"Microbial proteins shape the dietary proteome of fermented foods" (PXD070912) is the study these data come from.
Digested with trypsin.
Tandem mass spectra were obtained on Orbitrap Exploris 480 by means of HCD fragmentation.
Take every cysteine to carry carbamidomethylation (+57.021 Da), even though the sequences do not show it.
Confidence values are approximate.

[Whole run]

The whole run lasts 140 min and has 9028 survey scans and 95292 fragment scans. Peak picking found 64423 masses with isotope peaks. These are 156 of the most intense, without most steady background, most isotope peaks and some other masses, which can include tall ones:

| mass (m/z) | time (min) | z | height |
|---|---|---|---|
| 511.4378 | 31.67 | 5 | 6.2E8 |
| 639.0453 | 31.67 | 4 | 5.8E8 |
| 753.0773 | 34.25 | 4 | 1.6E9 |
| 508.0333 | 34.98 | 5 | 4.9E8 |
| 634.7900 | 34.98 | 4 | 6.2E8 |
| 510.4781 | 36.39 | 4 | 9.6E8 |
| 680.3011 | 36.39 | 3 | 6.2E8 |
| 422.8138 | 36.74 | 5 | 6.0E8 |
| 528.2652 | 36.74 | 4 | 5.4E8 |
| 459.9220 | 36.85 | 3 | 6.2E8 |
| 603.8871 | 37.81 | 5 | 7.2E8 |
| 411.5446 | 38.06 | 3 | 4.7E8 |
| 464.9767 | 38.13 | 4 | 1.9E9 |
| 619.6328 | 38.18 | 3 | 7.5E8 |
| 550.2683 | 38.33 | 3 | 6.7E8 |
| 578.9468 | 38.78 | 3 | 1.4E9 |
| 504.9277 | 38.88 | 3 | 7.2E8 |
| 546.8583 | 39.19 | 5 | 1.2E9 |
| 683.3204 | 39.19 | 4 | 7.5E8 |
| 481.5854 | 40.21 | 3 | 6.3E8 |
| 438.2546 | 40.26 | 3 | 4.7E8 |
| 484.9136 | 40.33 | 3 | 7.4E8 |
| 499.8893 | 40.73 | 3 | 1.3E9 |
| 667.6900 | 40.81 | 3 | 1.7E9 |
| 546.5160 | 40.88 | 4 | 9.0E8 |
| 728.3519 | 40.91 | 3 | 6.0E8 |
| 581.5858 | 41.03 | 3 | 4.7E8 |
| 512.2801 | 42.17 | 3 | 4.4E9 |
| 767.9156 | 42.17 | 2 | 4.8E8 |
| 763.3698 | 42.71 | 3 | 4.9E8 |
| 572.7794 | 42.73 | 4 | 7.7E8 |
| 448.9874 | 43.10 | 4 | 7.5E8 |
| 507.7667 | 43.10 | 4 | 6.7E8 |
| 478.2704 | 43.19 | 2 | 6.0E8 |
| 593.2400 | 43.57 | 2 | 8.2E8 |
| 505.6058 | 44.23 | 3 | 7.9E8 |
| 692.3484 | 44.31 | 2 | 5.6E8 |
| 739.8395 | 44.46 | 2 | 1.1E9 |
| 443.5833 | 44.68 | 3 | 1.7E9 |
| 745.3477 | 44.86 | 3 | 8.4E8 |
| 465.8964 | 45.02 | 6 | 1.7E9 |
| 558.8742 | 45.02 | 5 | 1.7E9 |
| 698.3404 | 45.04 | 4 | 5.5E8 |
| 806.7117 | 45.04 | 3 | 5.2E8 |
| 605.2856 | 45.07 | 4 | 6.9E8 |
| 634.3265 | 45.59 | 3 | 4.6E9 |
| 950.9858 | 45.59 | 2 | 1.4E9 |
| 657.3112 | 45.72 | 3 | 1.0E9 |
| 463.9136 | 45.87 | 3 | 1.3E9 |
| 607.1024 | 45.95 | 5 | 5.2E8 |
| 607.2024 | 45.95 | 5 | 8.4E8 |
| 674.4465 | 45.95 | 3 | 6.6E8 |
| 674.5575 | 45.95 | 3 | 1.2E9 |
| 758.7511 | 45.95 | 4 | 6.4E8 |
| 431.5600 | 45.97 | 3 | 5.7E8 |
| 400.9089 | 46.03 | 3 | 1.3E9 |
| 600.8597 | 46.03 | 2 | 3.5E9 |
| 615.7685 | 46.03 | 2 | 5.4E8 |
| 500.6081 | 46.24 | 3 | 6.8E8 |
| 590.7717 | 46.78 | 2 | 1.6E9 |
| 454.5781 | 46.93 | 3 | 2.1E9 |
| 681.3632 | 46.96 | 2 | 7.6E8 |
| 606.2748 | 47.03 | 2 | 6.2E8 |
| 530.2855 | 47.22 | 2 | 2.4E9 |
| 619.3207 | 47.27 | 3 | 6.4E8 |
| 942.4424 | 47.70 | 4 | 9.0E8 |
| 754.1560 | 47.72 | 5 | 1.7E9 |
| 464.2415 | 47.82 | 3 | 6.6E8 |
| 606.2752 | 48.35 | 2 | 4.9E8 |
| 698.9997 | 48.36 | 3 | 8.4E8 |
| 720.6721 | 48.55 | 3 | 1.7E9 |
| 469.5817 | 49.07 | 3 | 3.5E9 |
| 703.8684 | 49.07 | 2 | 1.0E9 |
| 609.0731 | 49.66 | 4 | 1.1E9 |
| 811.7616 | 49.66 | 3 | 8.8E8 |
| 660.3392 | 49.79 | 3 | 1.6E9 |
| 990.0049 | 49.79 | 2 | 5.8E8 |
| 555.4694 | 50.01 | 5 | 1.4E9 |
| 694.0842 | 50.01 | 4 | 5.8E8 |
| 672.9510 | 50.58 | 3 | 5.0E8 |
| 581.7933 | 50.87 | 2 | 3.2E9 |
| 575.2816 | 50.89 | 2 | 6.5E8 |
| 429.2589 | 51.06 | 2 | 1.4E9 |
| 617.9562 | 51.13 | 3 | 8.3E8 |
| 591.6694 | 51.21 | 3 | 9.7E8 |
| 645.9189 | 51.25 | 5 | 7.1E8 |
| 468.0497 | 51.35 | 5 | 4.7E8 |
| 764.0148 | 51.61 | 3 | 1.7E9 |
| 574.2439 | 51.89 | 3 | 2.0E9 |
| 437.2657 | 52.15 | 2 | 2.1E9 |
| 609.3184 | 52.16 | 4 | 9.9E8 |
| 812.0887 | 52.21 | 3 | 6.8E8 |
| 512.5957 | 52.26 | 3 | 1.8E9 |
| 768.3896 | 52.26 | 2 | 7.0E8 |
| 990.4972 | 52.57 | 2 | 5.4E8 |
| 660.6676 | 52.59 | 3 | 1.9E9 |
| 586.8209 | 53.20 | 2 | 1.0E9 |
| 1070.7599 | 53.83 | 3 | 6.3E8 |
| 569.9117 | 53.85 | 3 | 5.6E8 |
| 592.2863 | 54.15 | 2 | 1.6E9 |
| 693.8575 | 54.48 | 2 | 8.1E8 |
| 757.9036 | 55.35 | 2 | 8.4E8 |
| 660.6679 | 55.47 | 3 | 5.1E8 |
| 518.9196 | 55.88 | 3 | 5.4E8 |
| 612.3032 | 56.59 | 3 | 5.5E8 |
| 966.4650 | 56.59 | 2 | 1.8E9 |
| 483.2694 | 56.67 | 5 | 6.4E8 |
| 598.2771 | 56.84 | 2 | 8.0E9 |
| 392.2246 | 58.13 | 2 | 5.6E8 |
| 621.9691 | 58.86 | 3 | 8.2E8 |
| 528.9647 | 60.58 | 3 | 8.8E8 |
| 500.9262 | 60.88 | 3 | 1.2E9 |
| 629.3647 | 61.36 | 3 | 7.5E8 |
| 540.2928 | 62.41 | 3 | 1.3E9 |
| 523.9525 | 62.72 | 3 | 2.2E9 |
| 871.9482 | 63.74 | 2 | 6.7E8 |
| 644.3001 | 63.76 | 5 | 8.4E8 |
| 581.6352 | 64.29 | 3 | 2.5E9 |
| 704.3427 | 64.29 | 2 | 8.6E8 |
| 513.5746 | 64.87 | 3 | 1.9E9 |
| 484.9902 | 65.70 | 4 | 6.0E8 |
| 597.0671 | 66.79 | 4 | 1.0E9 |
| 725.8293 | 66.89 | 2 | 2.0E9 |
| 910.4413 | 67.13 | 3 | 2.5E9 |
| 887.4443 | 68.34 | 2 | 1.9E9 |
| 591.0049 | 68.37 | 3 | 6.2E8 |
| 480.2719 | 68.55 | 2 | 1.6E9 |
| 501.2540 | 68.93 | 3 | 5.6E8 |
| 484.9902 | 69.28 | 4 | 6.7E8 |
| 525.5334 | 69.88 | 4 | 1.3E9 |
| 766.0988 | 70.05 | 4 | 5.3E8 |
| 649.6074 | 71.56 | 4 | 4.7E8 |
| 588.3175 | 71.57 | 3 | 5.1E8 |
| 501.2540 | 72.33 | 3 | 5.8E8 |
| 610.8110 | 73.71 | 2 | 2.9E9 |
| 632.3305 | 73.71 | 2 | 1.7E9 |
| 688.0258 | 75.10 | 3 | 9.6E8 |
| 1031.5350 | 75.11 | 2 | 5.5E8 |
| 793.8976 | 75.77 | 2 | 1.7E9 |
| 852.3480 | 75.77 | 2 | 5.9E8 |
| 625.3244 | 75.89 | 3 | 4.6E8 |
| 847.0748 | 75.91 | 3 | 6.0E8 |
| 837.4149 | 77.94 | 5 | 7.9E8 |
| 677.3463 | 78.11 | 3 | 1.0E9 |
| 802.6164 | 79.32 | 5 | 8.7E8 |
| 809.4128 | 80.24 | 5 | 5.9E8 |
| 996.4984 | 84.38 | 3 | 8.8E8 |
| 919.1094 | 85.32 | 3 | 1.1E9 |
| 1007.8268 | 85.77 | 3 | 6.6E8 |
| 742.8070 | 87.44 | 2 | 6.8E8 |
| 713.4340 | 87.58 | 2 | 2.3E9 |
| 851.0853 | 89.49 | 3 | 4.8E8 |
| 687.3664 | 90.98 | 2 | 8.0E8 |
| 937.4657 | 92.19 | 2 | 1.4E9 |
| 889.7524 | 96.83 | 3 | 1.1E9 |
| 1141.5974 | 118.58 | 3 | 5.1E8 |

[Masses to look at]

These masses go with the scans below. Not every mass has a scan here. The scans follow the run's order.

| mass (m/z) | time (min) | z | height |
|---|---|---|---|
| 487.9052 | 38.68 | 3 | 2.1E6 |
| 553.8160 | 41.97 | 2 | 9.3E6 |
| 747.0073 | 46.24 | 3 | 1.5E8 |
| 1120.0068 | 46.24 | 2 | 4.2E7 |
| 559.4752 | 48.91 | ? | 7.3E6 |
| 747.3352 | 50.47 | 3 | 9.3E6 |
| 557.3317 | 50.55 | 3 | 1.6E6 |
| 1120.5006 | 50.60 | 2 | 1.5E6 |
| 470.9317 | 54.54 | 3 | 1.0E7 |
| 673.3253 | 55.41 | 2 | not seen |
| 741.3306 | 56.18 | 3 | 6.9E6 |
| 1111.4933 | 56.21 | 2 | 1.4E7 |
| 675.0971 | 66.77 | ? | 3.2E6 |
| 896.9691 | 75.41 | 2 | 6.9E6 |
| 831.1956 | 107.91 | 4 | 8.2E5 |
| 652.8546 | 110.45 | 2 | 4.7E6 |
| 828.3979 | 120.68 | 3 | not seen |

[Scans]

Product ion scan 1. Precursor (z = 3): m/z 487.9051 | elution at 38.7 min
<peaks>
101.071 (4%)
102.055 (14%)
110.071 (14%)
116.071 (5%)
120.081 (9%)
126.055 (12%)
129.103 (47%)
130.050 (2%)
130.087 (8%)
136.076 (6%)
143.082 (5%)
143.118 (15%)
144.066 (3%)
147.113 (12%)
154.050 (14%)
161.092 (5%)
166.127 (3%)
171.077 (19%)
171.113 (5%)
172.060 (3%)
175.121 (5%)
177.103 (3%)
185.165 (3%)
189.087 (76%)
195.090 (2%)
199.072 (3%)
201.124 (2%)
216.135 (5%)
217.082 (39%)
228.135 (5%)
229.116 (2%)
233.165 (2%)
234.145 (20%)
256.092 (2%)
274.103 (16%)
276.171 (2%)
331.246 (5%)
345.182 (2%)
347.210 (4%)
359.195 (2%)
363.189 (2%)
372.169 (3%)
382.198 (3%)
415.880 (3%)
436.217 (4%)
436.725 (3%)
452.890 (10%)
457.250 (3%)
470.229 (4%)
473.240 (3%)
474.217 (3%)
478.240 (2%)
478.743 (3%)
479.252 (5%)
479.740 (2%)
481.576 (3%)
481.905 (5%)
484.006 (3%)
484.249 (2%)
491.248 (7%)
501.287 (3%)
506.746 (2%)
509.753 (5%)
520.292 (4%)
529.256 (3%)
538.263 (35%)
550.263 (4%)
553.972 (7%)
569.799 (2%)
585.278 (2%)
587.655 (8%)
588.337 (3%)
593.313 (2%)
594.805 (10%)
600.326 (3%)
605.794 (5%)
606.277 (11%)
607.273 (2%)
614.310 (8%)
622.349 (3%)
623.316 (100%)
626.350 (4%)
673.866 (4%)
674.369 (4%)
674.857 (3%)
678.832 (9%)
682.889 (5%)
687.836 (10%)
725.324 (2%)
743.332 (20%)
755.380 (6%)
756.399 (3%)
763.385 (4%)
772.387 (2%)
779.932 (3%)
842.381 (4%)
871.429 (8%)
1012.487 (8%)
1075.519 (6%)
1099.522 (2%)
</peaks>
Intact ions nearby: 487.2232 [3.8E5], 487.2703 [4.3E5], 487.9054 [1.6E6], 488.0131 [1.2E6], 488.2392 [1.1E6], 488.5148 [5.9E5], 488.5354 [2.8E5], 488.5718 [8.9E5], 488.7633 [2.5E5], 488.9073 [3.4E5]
What each peak is: 147.11 [y1 +K], 234.15 [y2 +S], 363.19 [y3 +E], 491.25 [y4 +Q], 606.28 [y5 +D], 743.33 [y6 +H], 372.17 [y6(2+)], 871.43 [y7 +K], 436.22 [y7(2+)], 509.75 [y8(2+) +F], 1075.52 [y9 +G], 538.26 [y9(2+)], 594.81 [y10(2+) +L], 623.32 [y11(2+) +G], 415.88 [y11(3+)], 687.84 [y12(2+) +E], 217.08 [b2 +SE], 274.10 [b3 +G], 1099.52 [b10], 550.26 [b10(2+)], 129.10 [y1-18], 130.09 [y1-17], 216.14 [y2-18], 473.24 [y4-18], 474.22 [y4-17], 725.32 [y6-18], 529.26 [y9-18(2+)], 614.31 [y11-18(2+)], 678.83 [y12-18(2+)], 199.07 [b2-18], 256.09 [b3-18], 189.09 [a2], 481.91 [p-18(3+)], 143.12 [int. GL-28], 171.11 [int. GL], 228.14 [int. GLG], 276.17 [int. FK], 101.07 [Q immonium], 102.06 [E immonium], 110.07 [H immonium], 120.08 [F immonium]
Match: SEGLGFKHDQESK (99%)

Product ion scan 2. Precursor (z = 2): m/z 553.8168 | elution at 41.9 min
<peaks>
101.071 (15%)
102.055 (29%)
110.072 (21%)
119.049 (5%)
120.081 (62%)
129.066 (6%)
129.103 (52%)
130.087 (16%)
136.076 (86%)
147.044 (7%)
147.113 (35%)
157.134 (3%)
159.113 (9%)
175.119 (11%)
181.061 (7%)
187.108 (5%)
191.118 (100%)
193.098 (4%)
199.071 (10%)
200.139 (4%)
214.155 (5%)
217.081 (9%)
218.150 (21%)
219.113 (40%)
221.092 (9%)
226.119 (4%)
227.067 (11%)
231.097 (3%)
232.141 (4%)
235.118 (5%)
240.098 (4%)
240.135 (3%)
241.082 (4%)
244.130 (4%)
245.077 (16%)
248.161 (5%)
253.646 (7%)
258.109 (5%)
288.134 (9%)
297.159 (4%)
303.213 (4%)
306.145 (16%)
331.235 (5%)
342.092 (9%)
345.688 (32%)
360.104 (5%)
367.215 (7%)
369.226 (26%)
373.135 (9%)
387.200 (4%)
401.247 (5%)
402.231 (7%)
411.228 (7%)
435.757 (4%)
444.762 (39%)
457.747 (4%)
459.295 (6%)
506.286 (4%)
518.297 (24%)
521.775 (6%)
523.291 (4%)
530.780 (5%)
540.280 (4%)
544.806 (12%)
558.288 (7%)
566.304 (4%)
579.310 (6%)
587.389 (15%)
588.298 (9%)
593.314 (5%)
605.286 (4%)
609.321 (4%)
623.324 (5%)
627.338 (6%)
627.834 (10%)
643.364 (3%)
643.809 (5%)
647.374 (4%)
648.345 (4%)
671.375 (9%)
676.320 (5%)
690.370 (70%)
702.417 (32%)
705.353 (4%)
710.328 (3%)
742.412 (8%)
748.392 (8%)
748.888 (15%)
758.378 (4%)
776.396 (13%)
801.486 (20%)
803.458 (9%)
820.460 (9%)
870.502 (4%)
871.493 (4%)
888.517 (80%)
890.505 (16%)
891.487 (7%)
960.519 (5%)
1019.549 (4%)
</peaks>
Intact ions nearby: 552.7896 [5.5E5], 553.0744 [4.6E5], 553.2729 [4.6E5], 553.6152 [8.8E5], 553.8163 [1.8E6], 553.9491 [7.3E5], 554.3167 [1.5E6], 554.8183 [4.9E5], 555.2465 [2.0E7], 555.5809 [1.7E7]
What each peak is: 147.11 [y1 +K], 218.15 [y2 +A], 331.24 [y3 +I], 459.30 [y4 +Q], 587.39 [y5 +K], 702.42 [y6 +D], 801.49 [y7 +V], 401.25 [y7(2+)], 888.52 [y8 +S], 444.76 [y8(2+)], 518.30 [y9(2+) +F], 219.11 [b2 +AF], 306.15 [b3 +S], 776.40 [b7], 960.52 [b9 +IA], 129.10 [y1-18], 130.09 [y1-17], 200.14 [y2-18], 870.50 [y8-18], 871.49 [y8-17], 435.76 [y8-18(2+)], 288.13 [b3-18], 387.20 [b4-18], 758.38 [b7-18], 191.12 [a2], 544.81 [p-18(2+)], 159.11 [int. SV-28], 187.11 [int. SV], 244.13 [int. DK], 101.07 [Q immonium], 120.08 [F immonium]
Match: AFSVDKQIAK (99%)

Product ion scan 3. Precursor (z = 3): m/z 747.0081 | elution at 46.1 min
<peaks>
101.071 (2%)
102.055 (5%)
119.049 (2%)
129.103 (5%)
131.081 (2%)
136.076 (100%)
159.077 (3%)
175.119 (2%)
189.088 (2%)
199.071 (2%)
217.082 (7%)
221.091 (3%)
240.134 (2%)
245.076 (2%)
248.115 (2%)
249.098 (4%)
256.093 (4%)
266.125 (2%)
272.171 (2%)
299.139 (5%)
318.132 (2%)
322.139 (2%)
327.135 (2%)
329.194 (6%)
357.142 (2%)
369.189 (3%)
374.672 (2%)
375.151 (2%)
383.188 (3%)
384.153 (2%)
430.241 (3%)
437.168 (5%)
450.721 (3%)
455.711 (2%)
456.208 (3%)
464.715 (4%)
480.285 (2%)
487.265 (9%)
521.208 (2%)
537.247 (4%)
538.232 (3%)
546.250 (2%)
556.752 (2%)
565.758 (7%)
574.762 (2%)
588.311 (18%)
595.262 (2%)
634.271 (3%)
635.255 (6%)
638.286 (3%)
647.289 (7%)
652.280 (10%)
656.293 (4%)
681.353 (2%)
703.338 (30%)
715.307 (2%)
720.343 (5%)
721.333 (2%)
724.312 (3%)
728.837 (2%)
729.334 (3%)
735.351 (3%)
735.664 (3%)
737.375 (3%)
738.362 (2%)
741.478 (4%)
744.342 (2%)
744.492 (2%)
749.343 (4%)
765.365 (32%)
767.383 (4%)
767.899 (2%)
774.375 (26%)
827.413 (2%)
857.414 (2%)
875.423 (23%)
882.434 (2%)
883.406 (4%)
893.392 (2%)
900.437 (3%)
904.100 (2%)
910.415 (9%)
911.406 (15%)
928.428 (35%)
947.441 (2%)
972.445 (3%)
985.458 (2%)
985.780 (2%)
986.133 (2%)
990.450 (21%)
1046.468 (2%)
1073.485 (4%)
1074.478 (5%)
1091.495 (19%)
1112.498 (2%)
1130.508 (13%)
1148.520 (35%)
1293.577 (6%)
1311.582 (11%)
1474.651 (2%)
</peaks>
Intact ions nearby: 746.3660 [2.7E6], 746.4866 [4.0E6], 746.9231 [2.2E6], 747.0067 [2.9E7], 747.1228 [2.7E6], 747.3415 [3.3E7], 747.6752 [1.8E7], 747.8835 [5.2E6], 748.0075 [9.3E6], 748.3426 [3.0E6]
What each peak is: 175.12 [y1 +R], 272.17 [y2 +P], 329.19 [y3 +G], 430.24 [y4 +T], 487.27 [y5 +G], 588.31 [y6 +T], 703.34 [y7 +D], 774.38 [y8 +A], 875.42 [y9 +T], 990.45 [y10 +D], 1311.58 [y13 +YGT], 656.29 [y13(2+)], 1474.65 [y14 +Y], 266.13 [b2 +QH], 538.23 [b5 +GNT], 595.26 [b6 +G], 652.28 [b7 +G], 765.37 [b8 +L], 383.19 [b8(2+)], 928.43 [b9 +Y], 464.72 [b9(2+)], 1091.50 [b10 +Y], 546.25 [b10(2+)], 1148.52 [b11 +G], 574.76 [b11(2+)], 857.41 [y9-18], 972.45 [y10-18], 1293.58 [y13-18], 647.29 [y13-18(2+)], 893.39 [y18-17(2+)], 248.12 [b2-18], 249.10 [b2-17], 521.21 [b5-17], 634.27 [b7-18], 635.26 [b7-17], 318.13 [b7-17(2+)], 374.67 [b8-17(2+)], 910.42 [b9-18], 911.41 [b9-17], 455.71 [b9-18(2+)], 456.21 [b9-17(2+)], 1073.49 [b10-18], 537.25 [b10-18(2+)], 1130.51 [b11-18], 565.76 [b11-18(2+)], 724.31 [b14-18(2+)], 101.07 [a1], 900.44 [a9], 131.08 [int. TG-28], 159.08 [int. TG], 189.09 [int. TD-28], 199.07 [int. TD-18], 217.08 [int. TD], 221.09 [int. YG], 299.14 [int. YY-28], 322.14 [int. YGT], 327.14 [int. YY], 375.15 [int. GTDT], 384.15 [int. YYG], 437.17 [int. YGTD], 136.08 [Y immonium], 1074.48 [b10-18+i]
Match: QHGNTGGLYYGTDTADTGTGPR (99%)

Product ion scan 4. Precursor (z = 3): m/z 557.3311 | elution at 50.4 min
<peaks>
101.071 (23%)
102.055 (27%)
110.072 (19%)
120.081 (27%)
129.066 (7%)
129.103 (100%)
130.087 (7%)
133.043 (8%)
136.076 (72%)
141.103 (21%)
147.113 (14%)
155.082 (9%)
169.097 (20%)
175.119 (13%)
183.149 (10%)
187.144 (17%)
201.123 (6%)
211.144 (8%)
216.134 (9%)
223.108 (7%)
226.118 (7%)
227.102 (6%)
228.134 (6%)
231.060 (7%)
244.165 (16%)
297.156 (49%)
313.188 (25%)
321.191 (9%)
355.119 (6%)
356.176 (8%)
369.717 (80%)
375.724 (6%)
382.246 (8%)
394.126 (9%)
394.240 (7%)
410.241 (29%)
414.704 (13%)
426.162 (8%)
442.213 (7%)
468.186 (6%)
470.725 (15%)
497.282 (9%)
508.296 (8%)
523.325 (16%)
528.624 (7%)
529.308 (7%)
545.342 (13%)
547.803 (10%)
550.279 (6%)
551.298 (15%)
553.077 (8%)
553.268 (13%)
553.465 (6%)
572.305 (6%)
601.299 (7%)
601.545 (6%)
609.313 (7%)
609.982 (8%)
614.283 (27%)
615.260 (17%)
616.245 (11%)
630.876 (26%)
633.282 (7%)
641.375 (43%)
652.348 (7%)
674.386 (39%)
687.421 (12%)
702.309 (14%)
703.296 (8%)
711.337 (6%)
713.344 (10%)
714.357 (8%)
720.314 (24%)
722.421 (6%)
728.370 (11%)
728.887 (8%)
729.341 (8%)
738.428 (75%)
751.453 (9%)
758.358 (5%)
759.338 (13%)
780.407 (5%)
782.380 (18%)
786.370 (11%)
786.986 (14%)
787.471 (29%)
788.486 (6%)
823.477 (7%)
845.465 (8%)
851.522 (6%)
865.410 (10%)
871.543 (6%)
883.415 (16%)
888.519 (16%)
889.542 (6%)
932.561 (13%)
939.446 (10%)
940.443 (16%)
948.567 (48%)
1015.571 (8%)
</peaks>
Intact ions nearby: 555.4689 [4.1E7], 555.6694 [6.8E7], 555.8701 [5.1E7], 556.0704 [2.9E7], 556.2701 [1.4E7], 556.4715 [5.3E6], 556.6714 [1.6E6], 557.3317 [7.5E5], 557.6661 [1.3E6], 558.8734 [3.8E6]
What each peak is: 175.12 [y1 +R], 641.38 [y6], 321.19 [y6(2+)], 738.43 [y7 +P], 369.72 [y7(2+)], 948.57 [y9 +PL], 630.88 [y12(2+) +PSK], 687.42 [y13(2+) +L], 751.45 [y14(2+) +Q], 169.10 [b2 +PA], 297.16 [b3 +Q], 410.24 [b4 +L], 722.42 [b7 +PSK], 932.56 [b9 +PL], 141.10 [a2], 382.25 [a4], 313.19 [int. AQL], 523.33 [int. PSKPL], 101.07 [Q immonium]
Match: PAQLPSKPLPPAQAVR (99%)

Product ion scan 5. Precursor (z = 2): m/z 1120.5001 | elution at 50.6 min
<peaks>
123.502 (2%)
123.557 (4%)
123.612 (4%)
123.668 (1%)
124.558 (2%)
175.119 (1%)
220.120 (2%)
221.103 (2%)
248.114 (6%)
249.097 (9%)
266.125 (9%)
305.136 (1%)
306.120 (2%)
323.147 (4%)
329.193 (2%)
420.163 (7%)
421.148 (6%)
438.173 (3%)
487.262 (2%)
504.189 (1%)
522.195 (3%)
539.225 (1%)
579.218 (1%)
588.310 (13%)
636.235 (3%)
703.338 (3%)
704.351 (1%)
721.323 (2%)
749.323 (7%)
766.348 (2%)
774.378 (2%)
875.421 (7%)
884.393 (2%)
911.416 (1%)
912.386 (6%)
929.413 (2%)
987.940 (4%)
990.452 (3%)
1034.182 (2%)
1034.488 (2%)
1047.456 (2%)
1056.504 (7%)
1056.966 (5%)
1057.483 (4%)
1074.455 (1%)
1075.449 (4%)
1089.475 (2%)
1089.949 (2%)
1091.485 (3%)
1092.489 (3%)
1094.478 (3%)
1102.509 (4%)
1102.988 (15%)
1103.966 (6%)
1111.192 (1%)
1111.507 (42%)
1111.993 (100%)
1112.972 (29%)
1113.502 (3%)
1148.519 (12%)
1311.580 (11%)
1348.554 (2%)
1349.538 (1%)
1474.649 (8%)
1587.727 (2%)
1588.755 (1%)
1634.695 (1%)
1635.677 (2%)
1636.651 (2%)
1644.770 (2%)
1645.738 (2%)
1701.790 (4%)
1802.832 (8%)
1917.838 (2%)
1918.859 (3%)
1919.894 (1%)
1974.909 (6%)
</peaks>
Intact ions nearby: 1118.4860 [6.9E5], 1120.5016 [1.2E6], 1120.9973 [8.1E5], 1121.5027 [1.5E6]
Relative to scan 3, the neutral mass is about 0.98 Da heavier. Shared peaks include scan 3's y5, y6, y7, y8, y9, y10, y13 and y14. Shifted by that mass: scan 3's b5 to 539.23, b8 to 766.35, b9 to 929.41, b10 to 1092.49.
What each peak is: 175.12 [y1 +R], 329.19 [y3 +GP], 487.26 [y5 +GT], 588.31 [y6 +T], 703.34 [y7 +D], 774.38 [y8 +A], 875.42 [y9 +T], 990.45 [y10 +D], 1091.49 [y11 +T], 1148.52 [y12 +G], 1311.58 [y13 +Y], 1474.65 [y14 +Y], 1587.73 [y15 +L], 1644.77 [y16 +G], 1701.79 [y17 +G], 1802.83 [y18 +T], 1917.84 [y19 +N[Deamidated]], 987.94 [y20(2+) +G], 266.13 [b2 +QH], 323.15 [b3 +G], 438.17 [b4 +N[Deamidated]], 539.23 [b5 +T], 766.35 [b8 +GGL], 929.41 [b9 +Y], 1092.49 [b10 +Y], 1047.46 [y21-18(2+)], 248.11 [b2-18], 249.10 [b2-17], 305.14 [b3-18], 306.12 [b3-17], 420.16 [b4-18], 421.15 [b4-17], 522.20 [b5-17], 579.22 [b6-17], 636.24 [b7-17], 749.32 [b8-17], 912.39 [b9-17], 1074.46 [b10-18], 1075.45 [b10-17], 1348.55 [b13-17], 1111.99 [p-17(2+)]
Match: QHGN[Deamidated]TGGLYYGTDTADTGTGPR (99%)

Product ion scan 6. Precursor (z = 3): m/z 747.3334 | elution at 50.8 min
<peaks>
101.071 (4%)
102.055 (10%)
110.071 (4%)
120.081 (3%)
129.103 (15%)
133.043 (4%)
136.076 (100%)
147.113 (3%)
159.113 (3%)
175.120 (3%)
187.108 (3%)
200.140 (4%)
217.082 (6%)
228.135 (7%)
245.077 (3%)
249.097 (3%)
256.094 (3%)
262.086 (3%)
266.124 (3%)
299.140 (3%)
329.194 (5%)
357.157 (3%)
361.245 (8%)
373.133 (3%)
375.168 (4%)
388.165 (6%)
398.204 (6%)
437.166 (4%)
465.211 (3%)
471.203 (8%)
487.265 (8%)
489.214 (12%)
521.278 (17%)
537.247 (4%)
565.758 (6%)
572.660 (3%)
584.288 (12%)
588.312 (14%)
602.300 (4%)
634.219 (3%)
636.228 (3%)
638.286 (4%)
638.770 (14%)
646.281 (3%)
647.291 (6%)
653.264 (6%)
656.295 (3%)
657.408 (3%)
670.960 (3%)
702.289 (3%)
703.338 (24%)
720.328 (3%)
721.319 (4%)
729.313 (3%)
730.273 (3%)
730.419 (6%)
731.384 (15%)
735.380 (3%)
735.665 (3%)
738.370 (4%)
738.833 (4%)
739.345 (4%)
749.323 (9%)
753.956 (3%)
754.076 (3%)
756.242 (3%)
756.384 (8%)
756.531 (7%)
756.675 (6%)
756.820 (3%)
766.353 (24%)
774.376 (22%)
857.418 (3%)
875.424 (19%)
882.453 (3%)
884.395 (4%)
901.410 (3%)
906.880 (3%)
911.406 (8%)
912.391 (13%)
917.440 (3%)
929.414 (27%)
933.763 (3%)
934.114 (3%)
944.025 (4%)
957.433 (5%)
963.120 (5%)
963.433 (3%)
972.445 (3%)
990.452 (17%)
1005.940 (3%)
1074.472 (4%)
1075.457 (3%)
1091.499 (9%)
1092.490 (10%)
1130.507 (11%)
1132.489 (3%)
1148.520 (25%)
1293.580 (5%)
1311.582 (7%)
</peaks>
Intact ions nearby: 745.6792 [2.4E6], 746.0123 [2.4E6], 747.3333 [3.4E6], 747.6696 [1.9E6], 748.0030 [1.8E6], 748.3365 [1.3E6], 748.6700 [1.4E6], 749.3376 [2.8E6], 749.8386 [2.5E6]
The same neutral mass as scan 5, in a different charge state and at about the same time. The peaks in common include scan 5's y6, y7, y8, y9, y10, y11, y12 and y13.
What each peak is: 175.12 [y1 +R], 329.19 [y3 +GP], 487.27 [y5 +GT], 588.31 [y6 +T], 703.34 [y7 +D], 774.38 [y8 +A], 875.42 [y9 +T], 990.45 [y10 +D], 1091.50 [y11 +T], 1148.52 [y12 +G], 1311.58 [y13 +Y], 656.30 [y13(2+)], 266.12 [b2 +QH], 653.26 [b7], 766.35 [b8 +L], 929.41 [b9 +Y], 465.21 [b9(2+)], 857.42 [y9-18], 972.45 [y10-18], 537.25 [y11-18(2+)], 1130.51 [y12-18], 565.76 [y12-18(2+)], 1293.58 [y13-18], 647.29 [y13-18(2+)], 729.31 [y14-17(2+)], 249.10 [b2-17], 749.32 [b8-17], 375.17 [b8-17(2+)], 911.41 [b9-18], 912.39 [b9-17], 1074.47 [b10-18], 1075.46 [b10-17], 101.07 [a1], 217.08 [int. N[Deamidated]T], 228.14 [int. GGL], 437.17 [int. YGTD], 110.07 [H immonium], 136.08 [Y immonium]
Match: QHGN[Deamidated]TGGLYYGTDTADTGTGPR (95%)

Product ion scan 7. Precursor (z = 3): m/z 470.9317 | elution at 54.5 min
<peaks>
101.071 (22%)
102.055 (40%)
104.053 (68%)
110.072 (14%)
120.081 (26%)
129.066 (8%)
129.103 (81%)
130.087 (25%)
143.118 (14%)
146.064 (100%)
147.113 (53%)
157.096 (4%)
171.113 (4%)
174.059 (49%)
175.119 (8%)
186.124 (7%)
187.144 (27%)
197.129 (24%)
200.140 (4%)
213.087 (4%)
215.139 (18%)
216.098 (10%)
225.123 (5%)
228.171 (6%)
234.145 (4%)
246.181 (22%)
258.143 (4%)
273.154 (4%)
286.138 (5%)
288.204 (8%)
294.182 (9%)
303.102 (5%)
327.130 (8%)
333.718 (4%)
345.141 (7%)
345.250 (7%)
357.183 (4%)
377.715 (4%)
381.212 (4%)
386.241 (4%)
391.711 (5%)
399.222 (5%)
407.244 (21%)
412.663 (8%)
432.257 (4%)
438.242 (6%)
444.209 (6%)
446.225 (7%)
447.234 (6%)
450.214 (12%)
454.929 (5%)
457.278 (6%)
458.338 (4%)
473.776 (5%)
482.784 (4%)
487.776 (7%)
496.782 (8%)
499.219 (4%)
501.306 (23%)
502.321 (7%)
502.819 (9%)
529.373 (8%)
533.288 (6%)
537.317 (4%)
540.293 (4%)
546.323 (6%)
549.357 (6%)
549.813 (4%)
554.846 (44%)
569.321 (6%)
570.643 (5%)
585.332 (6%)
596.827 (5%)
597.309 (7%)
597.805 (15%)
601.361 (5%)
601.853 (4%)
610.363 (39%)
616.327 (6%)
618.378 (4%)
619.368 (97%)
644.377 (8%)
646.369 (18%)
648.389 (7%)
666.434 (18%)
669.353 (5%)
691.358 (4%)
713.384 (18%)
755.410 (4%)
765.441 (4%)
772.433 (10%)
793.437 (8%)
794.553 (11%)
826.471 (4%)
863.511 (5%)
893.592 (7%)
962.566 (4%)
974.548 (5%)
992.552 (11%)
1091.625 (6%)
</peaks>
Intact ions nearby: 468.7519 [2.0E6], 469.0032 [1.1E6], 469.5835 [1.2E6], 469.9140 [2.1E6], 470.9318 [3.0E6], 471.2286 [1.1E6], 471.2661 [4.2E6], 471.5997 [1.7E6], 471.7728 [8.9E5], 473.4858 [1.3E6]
What each peak is: 147.11 [y1 +K], 246.18 [y2 +V], 345.25 [y3 +V], 458.34 [y4 +L], 529.37 [y5 +A], 666.43 [y6 +H], 333.72 [y6(2+)], 893.59 [y8 +VK], 554.85 [y10(2+) +SQ], 619.37 [y11(2+) +E], 174.06 [b1 +[Acetyl]-M], 303.10 [b2 +E], 129.10 [y1-18], 130.09 [y1-17], 228.17 [y2-18], 502.82 [y9-17(2+)], 610.36 [y11-18(2+)], 146.06 [a1], 216.10 [int. SQ], 327.13 [int. ESQ-18], 345.14 [int. ESQ], 444.21 [int. ESQV], 101.07 [Q immonium], 102.06 [E immonium], 104.05 [M immonium], 110.07 [H immonium]
Match: [Acetyl]-MESQVKHALVVK (99%)
Probably co-isolated: EIASGKIPDPGSLK [z=3] - 501.31 [y5], 616.33 [y6], 713.38 [y7], 826.47 [y8]

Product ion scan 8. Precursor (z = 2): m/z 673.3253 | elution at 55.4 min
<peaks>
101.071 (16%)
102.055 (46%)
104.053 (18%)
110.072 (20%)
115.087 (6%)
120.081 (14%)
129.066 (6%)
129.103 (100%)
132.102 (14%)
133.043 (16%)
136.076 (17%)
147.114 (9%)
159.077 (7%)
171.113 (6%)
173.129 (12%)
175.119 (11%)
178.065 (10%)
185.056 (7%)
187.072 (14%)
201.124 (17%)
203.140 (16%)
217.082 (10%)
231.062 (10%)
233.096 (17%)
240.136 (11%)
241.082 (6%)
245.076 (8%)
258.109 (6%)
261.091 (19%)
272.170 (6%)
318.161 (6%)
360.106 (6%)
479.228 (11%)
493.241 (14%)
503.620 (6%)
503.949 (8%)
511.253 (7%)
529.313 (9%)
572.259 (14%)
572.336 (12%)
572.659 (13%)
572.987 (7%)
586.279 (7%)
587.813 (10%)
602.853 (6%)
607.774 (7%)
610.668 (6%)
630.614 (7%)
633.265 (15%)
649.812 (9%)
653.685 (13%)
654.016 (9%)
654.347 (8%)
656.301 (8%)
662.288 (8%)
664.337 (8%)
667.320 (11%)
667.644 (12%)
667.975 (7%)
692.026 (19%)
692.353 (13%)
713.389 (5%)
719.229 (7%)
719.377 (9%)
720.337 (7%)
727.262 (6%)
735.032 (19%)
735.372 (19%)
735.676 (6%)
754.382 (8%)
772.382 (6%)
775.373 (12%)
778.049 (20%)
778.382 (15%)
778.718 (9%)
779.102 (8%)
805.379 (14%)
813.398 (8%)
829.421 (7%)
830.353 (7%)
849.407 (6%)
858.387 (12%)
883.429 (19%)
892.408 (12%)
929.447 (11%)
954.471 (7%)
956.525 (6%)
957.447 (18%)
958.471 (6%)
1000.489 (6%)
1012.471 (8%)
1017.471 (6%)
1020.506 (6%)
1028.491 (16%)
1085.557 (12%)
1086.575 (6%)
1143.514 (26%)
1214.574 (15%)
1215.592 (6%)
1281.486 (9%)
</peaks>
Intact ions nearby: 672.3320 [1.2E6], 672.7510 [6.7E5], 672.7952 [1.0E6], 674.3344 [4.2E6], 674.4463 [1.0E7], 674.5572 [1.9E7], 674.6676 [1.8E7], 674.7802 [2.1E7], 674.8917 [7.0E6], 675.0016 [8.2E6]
What each peak is: 132.10 [y1 +L], 203.14 [y2 +A], 318.16 [y3 +D], 713.39 [y8], 956.53 [y10 +SR], 1085.56 [y11 +E], 261.09 [b2 +ME], 633.27 [b5 +ESR], 858.39 [b8 +PGA], 957.45 [b9 +V], 479.23 [b9(2+)], 1028.49 [b10 +A], 1143.51 [b11 +D], 572.26 [b11(2+)], 607.77 [b12(2+) +A], 233.10 [a2], 1000.49 [a10], 102.06 [E immonium], 104.05 [M immonium]
Match: MEESRPGAVADAL (99%)

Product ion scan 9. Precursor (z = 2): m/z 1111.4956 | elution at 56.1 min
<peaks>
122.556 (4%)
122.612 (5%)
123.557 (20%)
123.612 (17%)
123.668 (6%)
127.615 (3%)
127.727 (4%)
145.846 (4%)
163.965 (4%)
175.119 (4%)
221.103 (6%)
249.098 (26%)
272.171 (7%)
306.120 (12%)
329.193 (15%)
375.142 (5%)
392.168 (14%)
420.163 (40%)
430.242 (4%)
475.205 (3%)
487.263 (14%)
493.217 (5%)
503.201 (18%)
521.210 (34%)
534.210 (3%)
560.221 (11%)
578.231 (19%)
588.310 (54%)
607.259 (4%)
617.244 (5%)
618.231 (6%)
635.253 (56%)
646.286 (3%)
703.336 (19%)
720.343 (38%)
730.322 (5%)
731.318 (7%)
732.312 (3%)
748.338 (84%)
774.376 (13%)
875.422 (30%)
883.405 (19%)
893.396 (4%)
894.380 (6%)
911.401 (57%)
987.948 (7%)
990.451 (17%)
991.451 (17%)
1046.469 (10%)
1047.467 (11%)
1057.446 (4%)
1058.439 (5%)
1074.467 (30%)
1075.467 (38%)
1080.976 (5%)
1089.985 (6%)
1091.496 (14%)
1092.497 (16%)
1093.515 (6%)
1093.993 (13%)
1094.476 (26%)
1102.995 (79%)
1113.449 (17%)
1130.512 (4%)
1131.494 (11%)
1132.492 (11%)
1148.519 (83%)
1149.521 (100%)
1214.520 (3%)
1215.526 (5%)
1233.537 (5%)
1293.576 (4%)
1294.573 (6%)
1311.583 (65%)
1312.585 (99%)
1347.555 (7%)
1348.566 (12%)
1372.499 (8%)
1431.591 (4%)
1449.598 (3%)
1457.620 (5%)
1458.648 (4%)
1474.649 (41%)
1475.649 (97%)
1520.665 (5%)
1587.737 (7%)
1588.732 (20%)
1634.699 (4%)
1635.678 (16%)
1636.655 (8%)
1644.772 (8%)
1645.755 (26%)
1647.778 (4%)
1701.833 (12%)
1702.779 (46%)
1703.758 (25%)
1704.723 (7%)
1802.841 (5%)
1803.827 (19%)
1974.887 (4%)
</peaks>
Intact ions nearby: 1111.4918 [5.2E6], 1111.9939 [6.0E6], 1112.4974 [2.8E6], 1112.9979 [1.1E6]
Against scan 3, the neutral mass is about 17.03 Da lighter. Recurring here: that scan's y5, y6, y7, y8, y9, y10, y13 and y14. Shifted by that mass: scan 3's b2 to 249.10, b5 to 521.21, b6 to 578.23, b7 to 635.25, b8 to 748.34.
What each peak is: 175.12 [y1 +R], 272.17 [y2 +P], 329.19 [y3 +G], 430.24 [y4 +T], 487.26 [y5 +G], 588.31 [y6 +T], 703.34 [y7 +D], 774.38 [y8 +A], 875.42 [y9 +T], 990.45 [y10 +D], 1091.50 [y11 +T], 1148.52 [y12 +G], 1311.58 [y13 +Y], 1474.65 [y14 +Y], 1587.74 [y15 +L], 249.10 [b2 +[Gln->pyro-Glu]-QH], 306.12 [b3 +G], 420.16 [b4 +N], 521.21 [b5 +T], 578.23 [b6 +G], 635.25 [b7 +G], 748.34 [b8 +L], 911.40 [b9 +Y], 1074.47 [b10 +Y], 1131.49 [b11 +G], 1347.56 [b13 +TD], 1130.51 [y12-18], 1293.58 [y13-18], 1457.62 [y14-17], 1047.47 [y21-17(2+)], 503.20 [b5-18], 560.22 [b6-18], 617.24 [b7-18], 618.23 [b7-17], 730.32 [b8-18], 731.32 [b8-17], 893.40 [b9-18], 894.38 [b9-17], 1057.45 [b10-17], 1214.52 [b12-18], 1431.59 [b14-17], 221.10 [a2], 392.17 [a4], 493.22 [a5], 607.26 [a7], 720.34 [a8], 883.41 [a9], 1046.47 [a10], 991.45 [y10+i], 1058.44 [b10-17+i], 1075.47 [b10+i], 1092.50 [y11+i], 1132.49 [b11+i], 1149.52 [y12+i], 1294.57 [y13-18+i], 1312.59 [y13+i]
Match: [Gln->pyro-Glu]-QHGNTGGLYYGTDTADTGTGPR (99%)

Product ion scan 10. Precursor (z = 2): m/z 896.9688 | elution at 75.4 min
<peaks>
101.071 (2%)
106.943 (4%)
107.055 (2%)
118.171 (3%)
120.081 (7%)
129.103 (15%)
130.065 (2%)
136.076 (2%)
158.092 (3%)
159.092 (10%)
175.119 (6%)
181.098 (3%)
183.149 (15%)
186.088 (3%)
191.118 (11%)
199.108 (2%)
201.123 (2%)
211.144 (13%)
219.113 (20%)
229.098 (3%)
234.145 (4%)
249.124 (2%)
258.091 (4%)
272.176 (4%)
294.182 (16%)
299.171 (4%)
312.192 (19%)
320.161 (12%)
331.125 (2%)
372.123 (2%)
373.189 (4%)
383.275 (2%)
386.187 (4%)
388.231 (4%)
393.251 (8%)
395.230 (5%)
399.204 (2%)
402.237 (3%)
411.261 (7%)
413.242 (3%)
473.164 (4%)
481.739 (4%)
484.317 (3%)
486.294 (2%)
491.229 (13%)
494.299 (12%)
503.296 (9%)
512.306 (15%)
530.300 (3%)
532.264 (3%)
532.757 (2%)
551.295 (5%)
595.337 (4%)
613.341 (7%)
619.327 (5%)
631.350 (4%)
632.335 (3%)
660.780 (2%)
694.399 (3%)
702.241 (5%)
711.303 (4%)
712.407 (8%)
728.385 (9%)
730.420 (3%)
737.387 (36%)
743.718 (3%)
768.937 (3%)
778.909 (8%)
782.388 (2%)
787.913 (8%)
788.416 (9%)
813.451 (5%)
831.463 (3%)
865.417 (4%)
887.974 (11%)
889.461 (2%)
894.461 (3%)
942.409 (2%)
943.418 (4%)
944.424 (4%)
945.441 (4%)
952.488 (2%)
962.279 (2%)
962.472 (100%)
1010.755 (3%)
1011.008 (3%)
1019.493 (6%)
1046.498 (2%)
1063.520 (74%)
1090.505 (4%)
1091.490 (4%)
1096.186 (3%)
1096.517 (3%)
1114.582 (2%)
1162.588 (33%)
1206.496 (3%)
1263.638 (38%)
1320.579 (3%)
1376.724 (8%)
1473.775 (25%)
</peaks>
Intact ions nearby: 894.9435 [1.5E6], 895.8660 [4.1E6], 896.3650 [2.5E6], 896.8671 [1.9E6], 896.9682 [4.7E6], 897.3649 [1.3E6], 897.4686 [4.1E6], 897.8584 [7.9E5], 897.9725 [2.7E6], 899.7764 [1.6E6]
What each peak is: 175.12 [y1 +R], 388.23 [y3 +NV], 551.30 [y4 +Y], 865.42 [y7 +QGE], 962.47 [y8 +P], 481.74 [y8(2+)], 1063.52 [y9 +T], 532.26 [y9(2+)], 1162.59 [y10 +V], 1263.64 [y11 +T], 1376.72 [y12 +L], 1473.78 [y13 +P], 737.39 [y13(2+)], 787.91 [y14(2+) +T], 219.11 [b2 +AF], 320.16 [b3 +T], 530.30 [b5 +PL], 631.35 [b6 +T], 730.42 [b7 +V], 831.46 [b8 +T], 158.09 [y1-17], 945.44 [y8-17], 1046.50 [y9-17], 728.39 [y13-18(2+)], 778.91 [y14-18(2+)], 399.20 [b4-18], 613.34 [b6-18], 712.41 [b7-18], 813.45 [b8-18], 191.12 [a2], 181.10 [int. TP-18], 183.15 [int. PL-28], 186.09 [int. QG], 199.11 [int. TP], 201.12 [int. TV], 211.14 [int. PL], 249.12 [int. FT], 294.18 [int. TPL-18], 312.19 [int. TPL], 411.26 [int. PLTV], 413.24 [int. TPLT], 512.31 [int. PLTVT], 101.07 [Q immonium], 120.08 [F immonium], 136.08 [Y immonium], 788.42 [y14(2+)+i]
Match: AFTPLTVTPQGEYNVR (99%)

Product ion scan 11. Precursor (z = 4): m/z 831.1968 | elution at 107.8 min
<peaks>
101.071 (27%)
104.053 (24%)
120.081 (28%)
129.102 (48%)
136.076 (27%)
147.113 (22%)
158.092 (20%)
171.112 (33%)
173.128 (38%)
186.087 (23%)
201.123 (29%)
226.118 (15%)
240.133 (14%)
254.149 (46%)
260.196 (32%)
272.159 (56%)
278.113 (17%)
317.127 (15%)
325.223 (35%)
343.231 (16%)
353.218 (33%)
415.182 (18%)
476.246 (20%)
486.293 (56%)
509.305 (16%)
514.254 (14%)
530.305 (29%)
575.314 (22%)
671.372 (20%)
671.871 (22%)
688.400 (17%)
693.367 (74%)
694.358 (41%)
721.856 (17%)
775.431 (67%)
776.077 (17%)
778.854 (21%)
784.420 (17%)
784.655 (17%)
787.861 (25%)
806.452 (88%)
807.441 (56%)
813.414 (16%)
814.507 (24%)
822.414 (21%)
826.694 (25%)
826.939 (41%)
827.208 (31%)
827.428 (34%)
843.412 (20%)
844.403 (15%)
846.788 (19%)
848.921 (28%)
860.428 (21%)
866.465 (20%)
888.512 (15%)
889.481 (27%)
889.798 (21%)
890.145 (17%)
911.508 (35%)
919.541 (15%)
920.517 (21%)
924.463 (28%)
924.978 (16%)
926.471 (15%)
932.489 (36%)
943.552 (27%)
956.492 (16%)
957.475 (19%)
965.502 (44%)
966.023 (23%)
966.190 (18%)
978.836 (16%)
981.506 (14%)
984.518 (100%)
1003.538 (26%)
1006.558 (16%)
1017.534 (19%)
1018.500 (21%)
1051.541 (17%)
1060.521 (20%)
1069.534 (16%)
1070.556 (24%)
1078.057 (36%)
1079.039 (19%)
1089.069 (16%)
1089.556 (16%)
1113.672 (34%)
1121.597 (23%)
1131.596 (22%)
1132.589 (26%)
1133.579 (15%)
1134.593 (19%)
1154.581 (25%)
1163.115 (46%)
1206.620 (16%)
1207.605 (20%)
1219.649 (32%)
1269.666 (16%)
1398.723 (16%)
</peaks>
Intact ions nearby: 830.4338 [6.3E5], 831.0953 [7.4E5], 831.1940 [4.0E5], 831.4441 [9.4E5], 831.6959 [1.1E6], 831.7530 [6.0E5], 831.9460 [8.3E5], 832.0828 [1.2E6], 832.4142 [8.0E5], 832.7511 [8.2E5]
What each peak is: 147.11 [y1 +K], 260.20 [y2 +L], 486.29 [y4 +PE], 814.51 [y7 +SLK], 943.55 [y8 +E], 1113.67 [y10 +GL], 924.46 [y16(2+)], 1078.06 [y19(2+) +GHL], 1134.59 [y20(2+) +L], 1163.12 [y21(2+) +G], 1219.65 [y22(2+) +L], 889.48 [y24(3+) +EV], 932.49 [y25(3+) +E], 965.50 [y26(3+) +V], 984.52 [y27(3+) +G], 1017.53 [y28(3+) +V], 171.11 [b2 +LG], 272.16 [b3 +T], 1133.58 [b22(2+)], 129.10 [y1-18], 1069.53 [y19-17(2+)], 1154.58 [y21-17(2+)], 254.15 [b3-18], 353.22 [b4-18], 509.31 [b6-18], 866.47 [b9-18], 826.69 [p-18(4+)], 826.94 [p-17(4+)], 415.18 [int. GVEE], 101.07 [Q immonium], 120.08 [F immonium]
Match: LGTVGVEEVLGLGHLSDFEQQGLESLKPELK (99%)
Probably co-isolated: YNSPVWISNSPIQDISLVEATR [z=3] - 278.11 [b2], 476.25 [y4], 575.31 [y5], 688.40 [y6], 775.43 [y7], 860.43 [b7], 888.51 [y8], 1003.54 [y9], 1131.60 [y10]

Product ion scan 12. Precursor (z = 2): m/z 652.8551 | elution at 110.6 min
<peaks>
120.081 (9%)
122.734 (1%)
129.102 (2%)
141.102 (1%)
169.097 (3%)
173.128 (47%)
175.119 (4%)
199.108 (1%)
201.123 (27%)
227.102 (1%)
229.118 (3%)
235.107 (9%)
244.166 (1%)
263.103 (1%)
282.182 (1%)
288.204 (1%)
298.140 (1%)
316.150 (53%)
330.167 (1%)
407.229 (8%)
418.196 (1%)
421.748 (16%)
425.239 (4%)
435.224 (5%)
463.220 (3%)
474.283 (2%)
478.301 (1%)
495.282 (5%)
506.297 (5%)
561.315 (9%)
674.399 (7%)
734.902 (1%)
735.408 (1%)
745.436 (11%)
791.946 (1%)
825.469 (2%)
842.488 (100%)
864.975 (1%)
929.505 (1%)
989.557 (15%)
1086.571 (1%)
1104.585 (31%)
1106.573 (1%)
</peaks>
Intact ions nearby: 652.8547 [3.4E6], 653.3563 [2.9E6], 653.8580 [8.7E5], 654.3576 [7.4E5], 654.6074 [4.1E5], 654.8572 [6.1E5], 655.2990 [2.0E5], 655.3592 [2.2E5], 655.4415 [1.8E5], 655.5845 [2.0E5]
What each peak is: 175.12 [y1 +R], 288.20 [y2 +L], 474.28 [y3 +W], 561.32 [y4 +S], 674.40 [y5 +L], 745.44 [y6 +A], 842.49 [y7 +P], 421.75 [y7(2+)], 989.56 [y8 +F], 495.28 [y8(2+)], 1104.59 [y9 +D], 201.12 [b2 +SL], 316.15 [b3 +D], 463.22 [b4 +F], 825.47 [y7-17], 1086.57 [y9-18], 298.14 [b3-18], 173.13 [a2], 435.22 [a4], 141.10 [int. PA-28], 169.10 [int. PA], 229.12 [int. LD], 235.11 [int. DF-28], 263.10 [int. DF], 282.18 [int. PAL], 120.08 [F immonium]
Match: SLDFPALSWLR (99%)

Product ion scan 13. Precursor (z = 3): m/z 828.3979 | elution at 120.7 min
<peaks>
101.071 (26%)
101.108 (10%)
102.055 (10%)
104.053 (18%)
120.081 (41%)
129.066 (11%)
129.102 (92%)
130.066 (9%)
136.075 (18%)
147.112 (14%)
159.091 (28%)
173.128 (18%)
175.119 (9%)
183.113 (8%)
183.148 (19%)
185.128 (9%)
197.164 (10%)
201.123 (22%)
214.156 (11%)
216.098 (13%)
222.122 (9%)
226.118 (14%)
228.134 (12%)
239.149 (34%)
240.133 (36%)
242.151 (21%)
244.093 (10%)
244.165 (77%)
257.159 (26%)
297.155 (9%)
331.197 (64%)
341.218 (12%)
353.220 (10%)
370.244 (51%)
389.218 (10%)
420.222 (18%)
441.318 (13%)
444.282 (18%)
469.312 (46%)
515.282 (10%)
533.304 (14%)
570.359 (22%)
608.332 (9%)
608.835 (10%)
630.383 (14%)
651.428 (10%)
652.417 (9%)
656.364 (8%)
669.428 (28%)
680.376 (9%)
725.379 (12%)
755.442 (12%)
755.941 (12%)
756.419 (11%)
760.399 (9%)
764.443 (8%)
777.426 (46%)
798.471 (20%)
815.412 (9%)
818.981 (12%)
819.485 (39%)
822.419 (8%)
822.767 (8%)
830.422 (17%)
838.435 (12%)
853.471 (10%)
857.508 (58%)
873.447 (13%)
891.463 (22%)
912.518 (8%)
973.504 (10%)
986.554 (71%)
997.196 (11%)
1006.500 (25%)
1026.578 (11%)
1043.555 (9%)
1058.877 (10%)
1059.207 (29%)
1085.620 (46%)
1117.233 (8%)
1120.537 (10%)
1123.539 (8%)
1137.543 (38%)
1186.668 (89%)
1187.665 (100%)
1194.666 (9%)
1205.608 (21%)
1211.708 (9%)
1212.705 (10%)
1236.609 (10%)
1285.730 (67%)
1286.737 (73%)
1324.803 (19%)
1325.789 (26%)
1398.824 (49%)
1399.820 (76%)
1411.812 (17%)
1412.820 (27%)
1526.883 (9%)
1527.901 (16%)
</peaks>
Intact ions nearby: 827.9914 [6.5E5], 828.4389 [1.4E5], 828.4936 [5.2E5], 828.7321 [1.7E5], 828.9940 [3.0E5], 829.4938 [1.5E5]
What each peak is: 175.12 [y1 +R], 420.22 [y4 +SAS], 533.30 [y5 +L], 680.38 [y6 +F], 777.43 [y7 +P], 389.22 [y7(2+)], 891.46 [y8 +N], 1006.50 [y9 +D], 1137.54 [y10 +M], 1236.61 [y11 +V], 201.12 [b2 +SL], 515.28 [b5 +SQV], 873.45 [b8 +LNM], 760.40 [y7-17], 183.11 [b2-18], 725.38 [b7-17], 173.13 [a2], 101.07 [Q immonium], 104.05 [M immonium], 120.08 [F immonium]
Match: SLSQVLNMMDQVMDNPFLSASR (99%)
Probably co-isolated: KQIVTVEGGLSVISPK [z=2] - 147.11 [y1], 244.17 [y2], 257.16 [b2], 331.20 [y3], 370.24 [b3], 444.28 [y4], 469.31 [b4], 570.36 [b5], 630.38 [y6], 669.43 [b6], 798.47 [b7], 857.51 [y9], 912.52 [b9], 986.55 [y10], 1085.62 [y11], 1186.67 [y12], 1211.71 [b12], 1285.73 [y13], 1398.82 [y14], 1411.81 [b14], 1526.88 [y15]

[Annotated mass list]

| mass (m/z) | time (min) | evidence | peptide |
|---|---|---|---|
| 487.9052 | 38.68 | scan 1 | SEGLGFKHDQESK |
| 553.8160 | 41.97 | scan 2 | AFSVDKQIAK |
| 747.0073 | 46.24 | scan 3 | QHGNTGGLYYGTDTADTGTGPR |
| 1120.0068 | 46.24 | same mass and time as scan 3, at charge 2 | QHGNTGGLYYGTDTADTGTGPR |
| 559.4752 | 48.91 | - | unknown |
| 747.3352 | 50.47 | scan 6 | QHGN[Deamidated]TGGLYYGTDTADTGTGPR |
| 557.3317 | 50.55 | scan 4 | PAQLPSKPLPPAQAVR |
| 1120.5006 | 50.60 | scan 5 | QHGN[Deamidated]TGGLYYGTDTADTGTGPR |
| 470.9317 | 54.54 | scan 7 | [Acetyl]-MESQVKHALVVK |
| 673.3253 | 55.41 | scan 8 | MEESRPGAVADAL |
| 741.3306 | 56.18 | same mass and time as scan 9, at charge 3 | [Gln->pyro-Glu]-QHGNTGGLYYGTDTADTGTGPR |
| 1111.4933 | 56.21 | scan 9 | [Gln->pyro-Glu]-QHGNTGGLYYGTDTADTGTGPR |
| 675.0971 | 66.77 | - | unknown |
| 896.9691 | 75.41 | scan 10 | AFTPLTVTPQGEYNVR |
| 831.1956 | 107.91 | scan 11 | LGTVGVEEVLGLGHLSDFEQQGLESLKPELK |
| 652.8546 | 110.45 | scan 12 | SLDFPALSWLR |
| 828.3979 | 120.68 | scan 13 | SLSQVLNMMDQVMDNPFLSASR |